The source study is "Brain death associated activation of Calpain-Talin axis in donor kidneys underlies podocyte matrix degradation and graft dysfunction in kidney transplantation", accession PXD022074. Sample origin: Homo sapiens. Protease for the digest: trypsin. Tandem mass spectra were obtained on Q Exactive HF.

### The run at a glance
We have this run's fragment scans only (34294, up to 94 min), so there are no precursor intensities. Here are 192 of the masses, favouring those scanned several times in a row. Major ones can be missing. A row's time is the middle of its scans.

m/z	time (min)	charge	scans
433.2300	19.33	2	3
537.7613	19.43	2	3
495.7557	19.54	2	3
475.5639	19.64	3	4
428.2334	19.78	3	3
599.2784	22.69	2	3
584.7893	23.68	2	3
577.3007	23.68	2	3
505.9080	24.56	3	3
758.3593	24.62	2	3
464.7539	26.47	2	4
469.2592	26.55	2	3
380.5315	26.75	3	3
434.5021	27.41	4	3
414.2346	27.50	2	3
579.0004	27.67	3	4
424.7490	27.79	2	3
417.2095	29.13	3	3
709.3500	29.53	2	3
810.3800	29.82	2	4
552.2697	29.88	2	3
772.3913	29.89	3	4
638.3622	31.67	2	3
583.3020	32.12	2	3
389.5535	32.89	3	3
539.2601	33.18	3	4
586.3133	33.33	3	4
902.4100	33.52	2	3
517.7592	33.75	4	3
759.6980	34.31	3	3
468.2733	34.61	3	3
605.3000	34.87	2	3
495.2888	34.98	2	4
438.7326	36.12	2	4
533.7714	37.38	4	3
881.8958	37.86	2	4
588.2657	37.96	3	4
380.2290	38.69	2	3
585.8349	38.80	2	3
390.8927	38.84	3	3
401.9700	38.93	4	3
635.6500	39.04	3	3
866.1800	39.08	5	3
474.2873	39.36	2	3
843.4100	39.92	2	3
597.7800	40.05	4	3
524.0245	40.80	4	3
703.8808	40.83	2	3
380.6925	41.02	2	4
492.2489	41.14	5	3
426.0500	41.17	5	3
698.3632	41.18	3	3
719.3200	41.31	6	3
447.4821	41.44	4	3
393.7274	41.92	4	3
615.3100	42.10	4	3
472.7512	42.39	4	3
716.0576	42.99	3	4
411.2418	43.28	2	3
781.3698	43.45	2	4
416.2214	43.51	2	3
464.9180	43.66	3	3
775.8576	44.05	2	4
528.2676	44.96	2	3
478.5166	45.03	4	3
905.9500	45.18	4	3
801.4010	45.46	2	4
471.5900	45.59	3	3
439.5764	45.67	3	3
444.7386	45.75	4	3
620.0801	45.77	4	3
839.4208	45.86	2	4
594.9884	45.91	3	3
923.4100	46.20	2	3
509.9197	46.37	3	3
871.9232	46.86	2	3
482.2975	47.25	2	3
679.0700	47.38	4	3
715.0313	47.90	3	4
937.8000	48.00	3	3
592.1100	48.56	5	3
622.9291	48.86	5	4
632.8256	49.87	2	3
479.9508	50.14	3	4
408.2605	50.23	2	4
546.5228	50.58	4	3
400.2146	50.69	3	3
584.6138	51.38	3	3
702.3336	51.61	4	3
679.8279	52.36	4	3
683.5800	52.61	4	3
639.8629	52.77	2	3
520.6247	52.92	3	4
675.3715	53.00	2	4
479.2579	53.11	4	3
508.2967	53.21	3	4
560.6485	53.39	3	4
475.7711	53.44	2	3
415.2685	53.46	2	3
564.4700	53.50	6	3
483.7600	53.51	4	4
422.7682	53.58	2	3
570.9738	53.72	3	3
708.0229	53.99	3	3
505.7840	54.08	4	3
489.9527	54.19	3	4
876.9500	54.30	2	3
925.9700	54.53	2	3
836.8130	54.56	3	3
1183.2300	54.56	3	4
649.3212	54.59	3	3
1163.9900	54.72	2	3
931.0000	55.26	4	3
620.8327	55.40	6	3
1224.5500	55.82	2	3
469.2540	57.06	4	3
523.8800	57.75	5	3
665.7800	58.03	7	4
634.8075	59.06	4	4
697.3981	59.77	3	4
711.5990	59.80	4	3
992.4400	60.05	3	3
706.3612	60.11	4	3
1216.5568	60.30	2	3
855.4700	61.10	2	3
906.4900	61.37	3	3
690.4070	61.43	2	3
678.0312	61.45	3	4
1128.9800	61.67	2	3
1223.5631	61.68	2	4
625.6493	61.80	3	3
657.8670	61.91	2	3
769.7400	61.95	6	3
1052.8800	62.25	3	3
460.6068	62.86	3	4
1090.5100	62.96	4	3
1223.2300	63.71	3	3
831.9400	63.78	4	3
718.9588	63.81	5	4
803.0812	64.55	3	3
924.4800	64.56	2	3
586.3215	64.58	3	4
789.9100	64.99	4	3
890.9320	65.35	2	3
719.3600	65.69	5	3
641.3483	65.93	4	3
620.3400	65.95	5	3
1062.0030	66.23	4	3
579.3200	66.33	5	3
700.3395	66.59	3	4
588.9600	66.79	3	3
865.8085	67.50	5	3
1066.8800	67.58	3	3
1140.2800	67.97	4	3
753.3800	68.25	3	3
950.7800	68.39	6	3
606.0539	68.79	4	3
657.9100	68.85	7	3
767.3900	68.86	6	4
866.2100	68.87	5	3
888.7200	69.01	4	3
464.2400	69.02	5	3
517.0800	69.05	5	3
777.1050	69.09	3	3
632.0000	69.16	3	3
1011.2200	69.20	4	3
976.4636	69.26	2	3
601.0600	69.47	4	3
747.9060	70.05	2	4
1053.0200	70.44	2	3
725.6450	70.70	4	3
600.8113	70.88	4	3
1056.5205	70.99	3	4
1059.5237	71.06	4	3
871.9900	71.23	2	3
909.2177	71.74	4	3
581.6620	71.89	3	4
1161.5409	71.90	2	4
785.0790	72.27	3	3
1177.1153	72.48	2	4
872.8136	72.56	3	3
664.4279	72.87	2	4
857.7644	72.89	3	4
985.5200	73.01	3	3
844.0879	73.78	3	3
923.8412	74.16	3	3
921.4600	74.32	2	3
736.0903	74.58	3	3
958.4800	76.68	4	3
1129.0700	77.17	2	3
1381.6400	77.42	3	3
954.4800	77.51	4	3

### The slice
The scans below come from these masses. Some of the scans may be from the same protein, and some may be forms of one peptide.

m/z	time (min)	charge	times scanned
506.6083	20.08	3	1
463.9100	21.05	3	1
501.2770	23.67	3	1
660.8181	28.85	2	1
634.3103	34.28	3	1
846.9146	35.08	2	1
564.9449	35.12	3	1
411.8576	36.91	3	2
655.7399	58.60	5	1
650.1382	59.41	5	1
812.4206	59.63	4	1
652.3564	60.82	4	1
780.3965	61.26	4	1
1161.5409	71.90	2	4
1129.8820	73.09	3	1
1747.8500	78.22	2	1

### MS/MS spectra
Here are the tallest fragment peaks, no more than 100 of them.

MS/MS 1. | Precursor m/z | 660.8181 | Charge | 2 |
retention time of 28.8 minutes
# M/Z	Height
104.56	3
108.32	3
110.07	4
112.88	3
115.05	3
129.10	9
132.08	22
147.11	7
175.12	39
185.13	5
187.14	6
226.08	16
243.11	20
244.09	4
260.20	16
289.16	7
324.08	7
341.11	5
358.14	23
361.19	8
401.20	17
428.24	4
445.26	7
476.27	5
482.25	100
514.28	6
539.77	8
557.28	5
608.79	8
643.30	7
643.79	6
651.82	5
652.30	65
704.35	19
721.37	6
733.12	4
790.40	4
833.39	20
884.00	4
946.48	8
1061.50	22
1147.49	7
Match: NQDLEFERNR (near certain)
Peak labels: 175.12 (y1); 226.08 (b2-NH3); 243.11 (b2); 244.09 (internal QD); 289.16 (y2); 341.11 (b3-NH3); 358.14 (b3); 361.19 (y5++); 428.24 (y3-NH3); 445.26 (y3); 482.25 (y7++); 539.77 (y8++); 557.28 (y4-NH3); 651.82 (precursor-H2O++); 652.30 (precursor-NH3++); 704.35 (y5-NH3); 721.37 (y5); 833.39 (y6-NH3); 946.48 (y7-NH3); 1061.50 (y8-NH3)

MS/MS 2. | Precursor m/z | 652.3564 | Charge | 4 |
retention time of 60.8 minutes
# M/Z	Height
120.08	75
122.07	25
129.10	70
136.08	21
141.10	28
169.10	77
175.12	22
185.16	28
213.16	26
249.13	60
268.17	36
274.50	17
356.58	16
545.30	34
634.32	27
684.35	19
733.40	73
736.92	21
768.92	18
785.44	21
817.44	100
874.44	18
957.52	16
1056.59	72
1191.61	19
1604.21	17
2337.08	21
Match: VILQDFTGVPAVVDFAAM[Oxidation]RDAVKK (very likely)
Peak labels: 120.08 (imm F); 129.10 (y1-H2O); 185.16 (a2); 213.16 (b2); 268.17 (internal VPA); 545.30 (y15+++); 634.32 (y11++); 733.40 (y13++); 736.92 (y14-CH4SO++); 768.92 (y14++); 817.44 (b7)

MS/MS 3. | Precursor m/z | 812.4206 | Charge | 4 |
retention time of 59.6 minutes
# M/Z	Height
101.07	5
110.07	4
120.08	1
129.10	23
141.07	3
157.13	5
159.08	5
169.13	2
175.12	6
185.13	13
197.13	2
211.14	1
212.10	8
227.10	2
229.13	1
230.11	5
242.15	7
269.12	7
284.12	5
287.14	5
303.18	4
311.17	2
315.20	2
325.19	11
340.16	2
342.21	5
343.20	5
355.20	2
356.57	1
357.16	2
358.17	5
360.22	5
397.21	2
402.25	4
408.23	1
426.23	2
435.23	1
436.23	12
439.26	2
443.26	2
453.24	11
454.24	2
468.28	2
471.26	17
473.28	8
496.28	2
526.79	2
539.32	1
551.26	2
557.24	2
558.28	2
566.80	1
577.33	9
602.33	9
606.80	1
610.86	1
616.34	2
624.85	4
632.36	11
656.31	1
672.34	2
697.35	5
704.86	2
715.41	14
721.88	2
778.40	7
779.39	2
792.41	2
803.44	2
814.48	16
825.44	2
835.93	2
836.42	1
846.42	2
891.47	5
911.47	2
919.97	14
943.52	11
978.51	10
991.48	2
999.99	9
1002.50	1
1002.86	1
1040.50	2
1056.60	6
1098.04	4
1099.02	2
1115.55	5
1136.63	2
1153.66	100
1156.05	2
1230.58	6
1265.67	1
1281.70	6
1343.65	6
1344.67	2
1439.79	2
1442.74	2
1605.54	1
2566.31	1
Match: KLGGDPEKINPVC[Carbamidomethyl]PADLVIDHSIQVDFNR (near certain)
Peak labels: 101.07 (imm Q); 110.07 (imm H); 120.08 (imm F); 175.12 (y1); 284.12 (internal PAD); 311.17 (internal NPV); 325.19 (internal INP); 355.20 (internal PEK); 357.16 (internal PVC[Carbamidomethyl]); 397.21 (internal PADL); 436.23 (y3); 443.26 (a5); 453.24 (b5-H2O); 454.24 (b5-NH3); 468.28 (internal PEKI); 471.26 (b5); 496.28 (internal PADLV); 526.79 (b10++); 551.26 (y4); 558.28 (y9++); 566.80 (b11-NH3++); 606.80 (y10-H2O++); 616.34 (b12-NH3++); 624.85 (b12++); 672.34 (y11++); 697.35 (b7); 704.86 (b13++); 721.88 (y12++); 825.44 (b8); 835.93 (y14++); 846.42 (b16++); 891.47 (y7); 911.47 (y16-NH3++); 919.97 (y16++); 978.51 (y8); 991.48 (y17-NH3++); 999.99 (y17++); 1002.50 (y27+++); 1040.50 (y18-H2O++); 1098.04 (y19++); 1115.55 (y9); 1230.58 (y10); 1343.65 (y11); 1442.74 (y12)

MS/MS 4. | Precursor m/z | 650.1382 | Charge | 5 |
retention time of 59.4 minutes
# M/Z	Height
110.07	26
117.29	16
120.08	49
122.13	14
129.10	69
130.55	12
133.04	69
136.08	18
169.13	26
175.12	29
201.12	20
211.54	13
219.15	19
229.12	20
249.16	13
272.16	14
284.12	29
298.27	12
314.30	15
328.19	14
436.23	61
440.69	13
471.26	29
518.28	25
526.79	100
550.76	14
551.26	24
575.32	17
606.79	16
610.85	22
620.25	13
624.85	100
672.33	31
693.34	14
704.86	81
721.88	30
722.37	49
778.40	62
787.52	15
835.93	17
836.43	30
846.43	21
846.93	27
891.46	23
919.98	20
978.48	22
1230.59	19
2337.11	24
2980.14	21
Same neutral mass as scan 3, at another charge and at about the same time. Recurring here: scan 3's y4, y7, y8, y10, y11++, y12++, y14++ and y16++.
Match: KLGGDPEKINPVC[Carbamidomethyl]PADLVIDHSIQVDFNR (near certain)
Peak labels: 110.07 (imm H); 120.08 (imm F); 133.04 (imm C(cam)); 175.12 (y1); 201.12 (internal SI); 229.12 (internal DL); 284.12 (internal PAD); 436.23 (y3); 471.26 (b5); 518.28 (b10-NH3++); 526.79 (b10++); 551.26 (y4); 575.32 (b11++); 606.79 (y10-H2O++); 624.85 (b12++); 672.33 (y11++); 704.86 (b13++); 721.88 (y12++); 778.40 (y6); 835.93 (y14++); 836.43 (y14++ isotope); 846.43 (b16++); 846.93 (b16++ isotope); 891.46 (y7); 919.98 (y16++); 978.48 (y8); 1230.59 (y10)

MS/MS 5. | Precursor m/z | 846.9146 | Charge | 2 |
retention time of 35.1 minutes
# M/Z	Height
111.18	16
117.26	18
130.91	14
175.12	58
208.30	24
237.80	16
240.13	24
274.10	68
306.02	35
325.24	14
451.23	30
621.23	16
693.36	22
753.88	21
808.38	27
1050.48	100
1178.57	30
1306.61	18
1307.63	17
Match: ADSLQKNQDLEFER (near certain)
Peak labels: 175.12 (y1); 274.10 (b3); 451.23 (y3); 693.36 (y5); 753.88 (y12++); 808.38 (y6); 1050.48 (y8); 1178.57 (y9)

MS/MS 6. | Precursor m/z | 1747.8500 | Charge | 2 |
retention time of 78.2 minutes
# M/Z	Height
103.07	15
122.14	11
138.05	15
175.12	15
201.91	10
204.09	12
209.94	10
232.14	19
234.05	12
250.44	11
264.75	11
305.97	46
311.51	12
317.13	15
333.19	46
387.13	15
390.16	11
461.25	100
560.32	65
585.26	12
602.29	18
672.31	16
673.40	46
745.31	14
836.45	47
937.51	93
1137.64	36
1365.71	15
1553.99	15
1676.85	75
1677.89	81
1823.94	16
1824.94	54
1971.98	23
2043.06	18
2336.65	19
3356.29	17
Match: ATIANMC[Carbamidomethyl]PEYGATAAFFPVDEVSITYLVQTGR isolated at M+2 (very likely)
Peak labels: 175.12 (y1); 232.14 (y2); 317.13 (internal ANM); 333.19 (y3); 387.13 (internal C[Carbamidomethyl]PE); 390.16 (internal PEY); 461.25 (y4); 560.32 (y5); 585.26 (b6-NH3); 602.29 (b6); 673.40 (y6); 745.31 (b7-NH3); 937.51 (y8)

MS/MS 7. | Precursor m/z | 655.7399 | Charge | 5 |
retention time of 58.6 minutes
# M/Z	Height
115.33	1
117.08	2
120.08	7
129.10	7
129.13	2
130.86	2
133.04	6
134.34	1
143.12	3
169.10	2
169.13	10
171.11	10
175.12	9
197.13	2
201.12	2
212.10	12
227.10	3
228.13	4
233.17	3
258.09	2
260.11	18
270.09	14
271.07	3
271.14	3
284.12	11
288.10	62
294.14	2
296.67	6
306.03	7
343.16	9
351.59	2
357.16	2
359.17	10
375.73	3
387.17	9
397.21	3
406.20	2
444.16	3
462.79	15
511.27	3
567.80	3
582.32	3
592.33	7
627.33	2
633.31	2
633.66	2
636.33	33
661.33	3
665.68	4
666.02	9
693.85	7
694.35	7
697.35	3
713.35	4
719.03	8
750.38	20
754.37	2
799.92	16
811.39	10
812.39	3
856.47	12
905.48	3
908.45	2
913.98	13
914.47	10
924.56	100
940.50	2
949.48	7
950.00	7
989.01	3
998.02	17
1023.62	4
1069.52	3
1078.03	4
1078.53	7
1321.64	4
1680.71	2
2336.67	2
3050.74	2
Match: LGGDPEKINPVC[Carbamidomethyl]PADLVIDHSIQVDFNRR (near certain)
Peak labels: 120.08 (imm F); 133.04 (imm C(cam)); 143.12 (a2); 171.11 (b2); 175.12 (y1); 228.13 (b3); 284.12 (internal PAD); 296.67 (y4++); 343.16 (b4); 357.16 (internal PVC[Carbamidomethyl]); 397.21 (b8-NH3++); 444.16 (internal C[Carbamidomethyl]PAD); 511.27 (b10++); 567.80 (y9++); 592.33 (y4); 627.33 (y10-H2O++); 636.33 (y10++); 665.68 (y17+++); 693.85 (y11++); 694.35 (y11++ isotope); 697.35 (b7); 719.03 (y18+++); 750.38 (y12++); 799.92 (y13++); 856.47 (y14++); 905.48 (y15-NH3++); 913.98 (y15++); 940.50 (y16-H2O++); 949.48 (y16++); 989.01 (y17-H2O++); 998.02 (y17++); 1069.52 (y18-NH3++); 1078.03 (y18++); 1078.53 (y18++ isotope)

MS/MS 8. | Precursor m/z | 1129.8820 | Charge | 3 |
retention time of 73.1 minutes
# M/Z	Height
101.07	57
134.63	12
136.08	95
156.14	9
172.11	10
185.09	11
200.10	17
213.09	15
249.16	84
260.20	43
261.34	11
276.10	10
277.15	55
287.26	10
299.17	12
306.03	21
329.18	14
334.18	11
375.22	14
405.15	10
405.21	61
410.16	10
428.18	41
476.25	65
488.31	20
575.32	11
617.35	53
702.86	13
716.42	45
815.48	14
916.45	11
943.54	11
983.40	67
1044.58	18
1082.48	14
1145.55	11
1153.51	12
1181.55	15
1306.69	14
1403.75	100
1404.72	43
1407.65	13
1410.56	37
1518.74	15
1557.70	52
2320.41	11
Match: YLQAVGMFRDFNDPSQDPDFTQVVELDLK (near certain)
Peak labels: 101.07 (imm Q); 136.08 (imm Y); 172.11 (internal QA-CO); 185.09 (internal PS); 200.10 (internal QA); 213.09 (internal DP); 249.16 (a2); 260.20 (y2); 277.15 (b2); 299.17 (internal QAV); 329.18 (internal TQV); 375.22 (y3); 405.21 (b3); 428.18 (internal DPSQ); 476.25 (b4); 488.31 (y4); 575.32 (b5); 617.35 (y5); 716.42 (y6); 815.48 (y7); 943.54 (y8); 1044.58 (y9); 1181.55 (b10); 1306.69 (y11); 1403.75 (y12); 1557.70 (b13)

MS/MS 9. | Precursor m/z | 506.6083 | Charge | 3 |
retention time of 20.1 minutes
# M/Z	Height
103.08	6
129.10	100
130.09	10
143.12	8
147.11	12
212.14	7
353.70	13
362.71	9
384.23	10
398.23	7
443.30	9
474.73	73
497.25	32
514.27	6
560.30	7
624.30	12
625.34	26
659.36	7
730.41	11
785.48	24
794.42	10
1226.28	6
Match: RPQDKVAVSDM[Oxidation]KK (near certain)
Peak labels: 129.10 (y1-H2O); 130.09 (y1-NH3); 147.11 (y1); 353.70 (b6-H2O++); 362.71 (b6++); 398.23 (b7++); 497.25 (b4); 560.30 (y10-NH3++); 624.30 (y5); 625.34 (b5); 730.41 (y7-CH4SO); 794.42 (y7)

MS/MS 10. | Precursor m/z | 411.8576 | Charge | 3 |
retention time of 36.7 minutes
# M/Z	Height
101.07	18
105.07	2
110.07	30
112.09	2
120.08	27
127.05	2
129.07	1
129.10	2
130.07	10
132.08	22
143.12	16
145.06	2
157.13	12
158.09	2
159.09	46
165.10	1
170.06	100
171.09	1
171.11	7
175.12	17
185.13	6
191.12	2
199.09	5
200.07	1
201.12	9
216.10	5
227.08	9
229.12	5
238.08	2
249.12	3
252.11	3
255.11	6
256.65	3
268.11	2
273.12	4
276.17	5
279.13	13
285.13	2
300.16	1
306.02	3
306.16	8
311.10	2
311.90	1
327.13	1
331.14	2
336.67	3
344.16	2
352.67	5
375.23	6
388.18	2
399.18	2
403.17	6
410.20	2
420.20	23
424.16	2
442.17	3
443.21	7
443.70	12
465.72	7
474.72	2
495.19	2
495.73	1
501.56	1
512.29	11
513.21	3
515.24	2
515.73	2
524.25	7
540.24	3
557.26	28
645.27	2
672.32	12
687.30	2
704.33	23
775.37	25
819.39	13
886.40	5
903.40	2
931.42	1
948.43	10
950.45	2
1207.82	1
Match: WGSQAFHNMR (near certain)
Peak labels: 101.07 (imm Q); 110.07 (imm H); 112.09 (imm R-NH3); 120.08 (imm F); 127.05 (internal GS-H2O); 145.06 (internal GS); 158.09 (y1-NH3); 159.09 (imm W); 175.12 (y1); 216.10 (internal SQ); 252.11 (internal HN); 255.11 (internal GSQ-H2O); 273.12 (internal GSQ); 279.13 (y4++); 285.13 (internal FH); 306.16 (y2); 331.14 (b3); 344.16 (y5-NH3++); 352.67 (y5++); 388.18 (y6++); 399.18 (b7-NH3++); 403.17 (y3-NH3); 420.20 (y3); 442.17 (b4-NH3); 443.70 (y7-NH3++); 495.73 (y8++); 513.21 (b5-NH3); 515.24 (y9-H2O++); 515.73 (y9-NH3++); 524.25 (y9++); 540.24 (y4-NH3); 557.26 (y4); 687.30 (y5-NH3); 704.33 (y5); 775.37 (y6); 886.40 (y7-NH3)

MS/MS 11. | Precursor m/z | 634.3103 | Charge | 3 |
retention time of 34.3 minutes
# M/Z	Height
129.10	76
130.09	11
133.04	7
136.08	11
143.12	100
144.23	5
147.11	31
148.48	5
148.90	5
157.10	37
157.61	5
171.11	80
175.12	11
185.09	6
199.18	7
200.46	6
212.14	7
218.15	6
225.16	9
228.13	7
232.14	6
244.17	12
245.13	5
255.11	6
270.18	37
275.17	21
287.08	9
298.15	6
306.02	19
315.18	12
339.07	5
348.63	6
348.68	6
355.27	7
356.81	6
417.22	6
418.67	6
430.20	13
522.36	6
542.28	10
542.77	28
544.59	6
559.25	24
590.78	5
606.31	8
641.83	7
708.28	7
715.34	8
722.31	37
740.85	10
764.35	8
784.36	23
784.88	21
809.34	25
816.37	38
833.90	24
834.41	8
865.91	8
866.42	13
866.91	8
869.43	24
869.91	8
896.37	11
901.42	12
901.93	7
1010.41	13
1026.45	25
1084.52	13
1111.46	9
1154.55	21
Match: VAVSDM[Oxidation]KKDFESC[Carbamidomethyl]LGAK (near certain)
Peak labels: 129.10 (y1-H2O); 130.09 (y1-NH3); 133.04 (imm C(cam)); 143.12 (a2); 147.11 (y1); 171.11 (b2); 218.15 (y2); 270.18 (b3); 275.17 (y3); 544.59 (y14+++); 641.83 (y11++); 764.35 (y7); 816.37 (y14++); 865.91 (y15++); 866.42 (y15++ isotope); 869.43 (y16-CH4SO++); 901.42 (y16++); 1026.45 (y9); 1154.55 (y10)

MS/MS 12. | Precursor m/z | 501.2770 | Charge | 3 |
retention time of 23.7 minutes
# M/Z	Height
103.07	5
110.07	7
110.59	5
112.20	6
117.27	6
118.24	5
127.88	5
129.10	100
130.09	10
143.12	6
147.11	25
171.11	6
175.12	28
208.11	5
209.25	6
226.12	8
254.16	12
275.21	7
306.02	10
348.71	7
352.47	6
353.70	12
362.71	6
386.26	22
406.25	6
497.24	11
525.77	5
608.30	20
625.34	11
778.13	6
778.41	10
Compared with scan 9, this peptide measures about 15.99 Da lighter. Shared peaks include that scan's b4, b5, b6++ and y1. Shifted by that mass: scan 9's y5 to 608.30, y7 to 778.41.
Match: RPQDKVAVSDMKK (near certain)
Peak labels: 129.10 (y1-H2O); 130.09 (y1-NH3); 147.11 (y1); 254.16 (b2); 275.21 (y2); 353.70 (b6-H2O++); 362.71 (b6++); 406.25 (y3); 497.24 (b4); 608.30 (y5); 625.34 (b5); 778.41 (y7)

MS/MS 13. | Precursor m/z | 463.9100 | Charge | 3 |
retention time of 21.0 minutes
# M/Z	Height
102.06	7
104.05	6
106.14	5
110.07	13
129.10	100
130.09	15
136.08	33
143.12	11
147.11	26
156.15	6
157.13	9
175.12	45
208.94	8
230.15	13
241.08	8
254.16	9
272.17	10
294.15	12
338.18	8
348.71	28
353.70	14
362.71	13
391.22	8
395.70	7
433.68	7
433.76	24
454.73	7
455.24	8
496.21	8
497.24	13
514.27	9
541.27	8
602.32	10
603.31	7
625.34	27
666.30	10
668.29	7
Relative to scan 9, the neutral mass is about 128.09 Da lighter. Recurring here: that scan's b4, b5, b6++ and y1. Shifted by that mass: scan 9's y5 to 496.21 (y4 here).
Match: RPQDKVAVSDM[Oxidation]K (near certain)
Peak labels: 104.05 (imm M); 129.10 (y1-H2O); 130.09 (y1-NH3); 147.11 (y1); 230.15 (y2-CH4SO); 254.16 (b2); 294.15 (y2); 353.70 (b6-H2O++); 362.71 (b6++); 496.21 (y4); 497.24 (b4); 602.32 (y6-CH4SO); 625.34 (b5); 666.30 (y6)

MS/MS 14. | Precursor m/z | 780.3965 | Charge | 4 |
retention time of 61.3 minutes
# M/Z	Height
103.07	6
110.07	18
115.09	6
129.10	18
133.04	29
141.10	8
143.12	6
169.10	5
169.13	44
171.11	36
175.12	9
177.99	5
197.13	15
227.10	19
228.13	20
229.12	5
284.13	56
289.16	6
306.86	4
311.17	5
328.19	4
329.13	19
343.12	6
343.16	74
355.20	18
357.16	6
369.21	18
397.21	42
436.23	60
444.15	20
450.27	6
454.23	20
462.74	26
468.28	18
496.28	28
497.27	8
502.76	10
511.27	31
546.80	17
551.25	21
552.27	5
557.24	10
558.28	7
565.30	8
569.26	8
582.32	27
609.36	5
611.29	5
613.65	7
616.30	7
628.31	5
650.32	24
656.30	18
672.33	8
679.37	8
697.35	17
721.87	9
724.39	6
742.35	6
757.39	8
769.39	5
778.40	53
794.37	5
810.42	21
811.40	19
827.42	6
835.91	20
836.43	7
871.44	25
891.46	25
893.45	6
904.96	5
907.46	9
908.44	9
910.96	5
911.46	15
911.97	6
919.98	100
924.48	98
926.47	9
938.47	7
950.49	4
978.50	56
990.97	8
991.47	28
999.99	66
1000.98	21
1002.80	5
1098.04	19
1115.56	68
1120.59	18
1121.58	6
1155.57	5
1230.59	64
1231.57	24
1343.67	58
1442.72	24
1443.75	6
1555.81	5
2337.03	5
Relative to scan 3, this peptide measures about 128.10 Da lighter. Shared peaks include that scan's y11, y11++, y12, y12++, y14++, y16++, y17++ and y19++. Shifted by that mass, divided by the ion's charge: scan 3's b5 to 343.16 (b4 here), b7 to 569.26 (b6 here), b8 to 697.35 (b7 here), b10++ to 462.74 (b9++ here).
Match: LGGDPEKINPVC[Carbamidomethyl]PADLVIDHSIQVDFNR (near certain)
Peak labels: 110.07 (imm H); 133.04 (imm C(cam)); 141.10 (internal PA-CO); 143.12 (a2); 169.10 (internal PA); 169.13 (internal PV-CO); 171.11 (b2); 175.12 (y1); 197.13 (internal PV); 227.10 (internal PE); 228.13 (b3); 229.12 (internal DL); 284.13 (internal PAD); 289.16 (y2); 311.17 (internal NPV); 328.19 (internal DLV); 329.13 (internal C[Carbamidomethyl]PA); 343.16 (b4); 355.20 (internal PEK); 357.16 (internal PVC[Carbamidomethyl]); 397.21 (b8-NH3++); 436.23 (y3); 444.15 (internal C[Carbamidomethyl]PAD); 454.23 (b9-NH3++); 462.74 (b9++); 468.28 (internal PEKI); 496.28 (internal PADLV); 502.76 (b10-NH3++); 511.27 (b10++); 551.25 (y4); 558.28 (y9++); 569.26 (b6); 582.32 (internal PEKIN); 609.36 (internal PADLVI); 613.65 (y16+++); 650.32 (y5); 672.33 (y11++); 679.37 (internal PEKINP); 697.35 (b7); 721.87 (y12++); 778.40 (y6); 810.42 (b8); 827.42 (y14-NH3++); 835.91 (y14++); 871.44 (y15++); 891.46 (y7); 907.46 (b9-NH3); 910.96 (y16-H2O++); 911.46 (y16-NH3++); 919.98 (y16++); 924.48 (b9); 978.50 (y8); 990.97 (y17-H2O++); 991.47 (y17-NH3++); 999.99 (y17++); 1098.04 (y19++); 1115.56 (y9); 1120.59 (b11); 1230.59 (y10); 1343.67 (y11); 1442.72 (y12); 1555.81 (y13)

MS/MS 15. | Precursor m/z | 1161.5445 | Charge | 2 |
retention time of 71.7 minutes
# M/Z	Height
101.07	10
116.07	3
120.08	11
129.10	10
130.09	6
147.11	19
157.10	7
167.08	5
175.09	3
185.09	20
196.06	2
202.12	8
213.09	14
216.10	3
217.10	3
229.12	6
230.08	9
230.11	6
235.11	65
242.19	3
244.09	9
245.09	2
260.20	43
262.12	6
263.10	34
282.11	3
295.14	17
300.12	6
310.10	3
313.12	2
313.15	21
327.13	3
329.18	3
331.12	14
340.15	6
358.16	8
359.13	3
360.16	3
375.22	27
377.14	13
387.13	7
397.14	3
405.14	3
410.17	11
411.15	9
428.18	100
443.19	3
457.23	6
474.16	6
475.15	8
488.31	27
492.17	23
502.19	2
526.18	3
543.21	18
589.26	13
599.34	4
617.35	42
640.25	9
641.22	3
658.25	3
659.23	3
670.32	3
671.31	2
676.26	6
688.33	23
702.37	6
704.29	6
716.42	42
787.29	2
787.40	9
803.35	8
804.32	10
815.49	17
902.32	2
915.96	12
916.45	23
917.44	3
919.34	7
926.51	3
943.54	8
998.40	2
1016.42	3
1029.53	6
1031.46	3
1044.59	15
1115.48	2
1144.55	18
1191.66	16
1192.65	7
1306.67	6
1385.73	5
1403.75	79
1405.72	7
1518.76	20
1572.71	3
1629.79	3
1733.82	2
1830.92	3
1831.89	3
Against scan 8, the neutral mass is about 1065.55 Da lighter. The peaks in common include scan 8's y3, y4, y5, y6, y7, y8, y9 and y12.
Match: DFNDPSQDPDFTQVVELDLK (near certain)
Peak labels: 101.07 (imm Q); 120.08 (imm F); 129.10 (y1-H2O); 130.09 (y1-NH3); 147.11 (y1); 157.10 (internal PS-CO); 167.08 (internal PS-H2O); 185.09 (internal PS); 202.12 (internal TQ-CO); 213.09 (internal DP); 216.10 (internal SQ); 229.12 (internal VE); 230.08 (internal ND); 230.11 (internal TQ); 235.11 (a2); 242.19 (y2-H2O); 244.09 (internal QD); 245.09 (b2-H2O); 260.20 (y2); 262.12 (internal FN); 263.10 (b2); 282.11 (internal DPS-H2O); 295.14 (internal PSQ-H2O); 300.12 (internal DPS); 313.12 (internal SQD-H2O); 313.15 (internal PSQ); 327.13 (internal NDP); 329.18 (internal TQV); 331.12 (internal SQD); 340.15 (internal ELD-H2O); 358.16 (internal ELD); 359.13 (b3-H2O); 360.16 (internal PDF); 375.22 (y3); 377.14 (b3); 428.18 (internal DPSQ); 457.23 (internal VELD); 474.16 (b4-H2O); 475.15 (b4-NH3); 488.31 (y4); 492.17 (b4); 589.26 (internal PDFTQ); 599.34 (y5-H2O); 617.35 (y5); 658.25 (b6-H2O); 659.23 (b6-NH3); 676.26 (b6); 688.33 (internal PDFTQV); 702.37 (y12++); 716.42 (y6); 787.29 (b7-NH3); 804.32 (b7); 815.49 (y7); 902.32 (b8-NH3); 915.96 (y16++); 919.34 (b8); 926.51 (y8-NH3); 943.54 (y8); 1044.59 (y9); 1191.66 (y10); 1385.73 (y12-H2O); 1403.75 (y12); 1518.76 (y13); 1629.79 (y14-NH3); 1830.92 (y16)

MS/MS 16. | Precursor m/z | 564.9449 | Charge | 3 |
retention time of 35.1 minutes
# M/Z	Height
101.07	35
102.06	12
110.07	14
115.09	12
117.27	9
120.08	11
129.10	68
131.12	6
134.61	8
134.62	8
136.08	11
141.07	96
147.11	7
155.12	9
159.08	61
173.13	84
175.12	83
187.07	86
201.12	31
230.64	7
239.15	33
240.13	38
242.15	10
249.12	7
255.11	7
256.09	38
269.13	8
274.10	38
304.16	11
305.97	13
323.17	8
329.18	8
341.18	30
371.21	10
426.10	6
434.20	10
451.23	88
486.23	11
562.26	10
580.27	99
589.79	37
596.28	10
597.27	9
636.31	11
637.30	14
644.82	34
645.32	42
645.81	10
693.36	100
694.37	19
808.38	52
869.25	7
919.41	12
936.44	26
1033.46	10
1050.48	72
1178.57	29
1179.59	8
Same neutral mass as scan 5, in a different charge state and at about the same time. The peaks in common include scan 5's b3, y1, y3, y5, y6, y8 and y9.
Match: ADSLQKNQDLEFER (near certain)
Peak labels: 101.07 (imm Q); 102.06 (imm E); 120.08 (imm F); 159.08 (a2); 173.13 (internal SL-CO); 175.12 (y1); 187.07 (b2); 201.12 (internal SL); 242.15 (internal LQ); 256.09 (b3-H2O); 274.10 (b3); 304.16 (y2); 329.18 (internal SLQ); 371.21 (internal QKN); 434.20 (y3-NH3); 451.23 (y3); 486.23 (internal KNQD); 562.26 (y4-H2O); 580.27 (y4); 589.79 (y9++); 644.82 (y10-H2O++); 645.32 (y10-NH3++); 693.36 (y5); 808.38 (y6); 919.41 (y7-NH3); 936.44 (y7); 1033.46 (y8-NH3); 1050.48 (y8); 1178.57 (y9)

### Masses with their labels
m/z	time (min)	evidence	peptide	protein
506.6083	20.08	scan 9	RPQDKVAVSDM[Oxidation]KK	ACO1
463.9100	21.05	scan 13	RPQDKVAVSDM[Oxidation]K	ACO1
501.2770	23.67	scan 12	RPQDKVAVSDMKK	ACO1
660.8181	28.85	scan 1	NQDLEFERNR	ACO1
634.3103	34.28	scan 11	VAVSDM[Oxidation]KKDFESC[Carbamidomethyl]LGAK	ACO1
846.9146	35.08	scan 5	ADSLQKNQDLEFER	ACO1
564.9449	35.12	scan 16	ADSLQKNQDLEFER	ACO1
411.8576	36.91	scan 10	WGSQAFHNMR	ACO1
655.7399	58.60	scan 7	LGGDPEKINPVC[Carbamidomethyl]PADLVIDHSIQVDFNRR	ACO1
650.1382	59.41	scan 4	KLGGDPEKINPVC[Carbamidomethyl]PADLVIDHSIQVDFNR	ACO1
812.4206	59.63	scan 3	KLGGDPEKINPVC[Carbamidomethyl]PADLVIDHSIQVDFNR	ACO1
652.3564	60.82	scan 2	VILQDFTGVPAVVDFAAM[Oxidation]RDAVKK	ACO1
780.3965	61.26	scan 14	LGGDPEKINPVC[Carbamidomethyl]PADLVIDHSIQVDFNR	ACO1
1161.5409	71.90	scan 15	DFNDPSQDPDFTQVVELDLK	ACO1
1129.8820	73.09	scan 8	YLQAVGMFRDFNDPSQDPDFTQVVELDLK	ACO1
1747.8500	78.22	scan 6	ATIANMC[Carbamidomethyl]PEYGATAAFFPVDEVSITYLVQTGR isolated at M+2	ACO1

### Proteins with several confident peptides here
- Scans 1, 2, 3, 4, 5, 6, 7, 8, 9, 10, 11, 12, 13, 14, 15 and 16: 13 peptides of Cytoplasmic aconitate hydratase (ACO1, P21399). These scans cover residues 83-151, 159-168, 294-325, 336-364 and 375-396 of its 889 residues.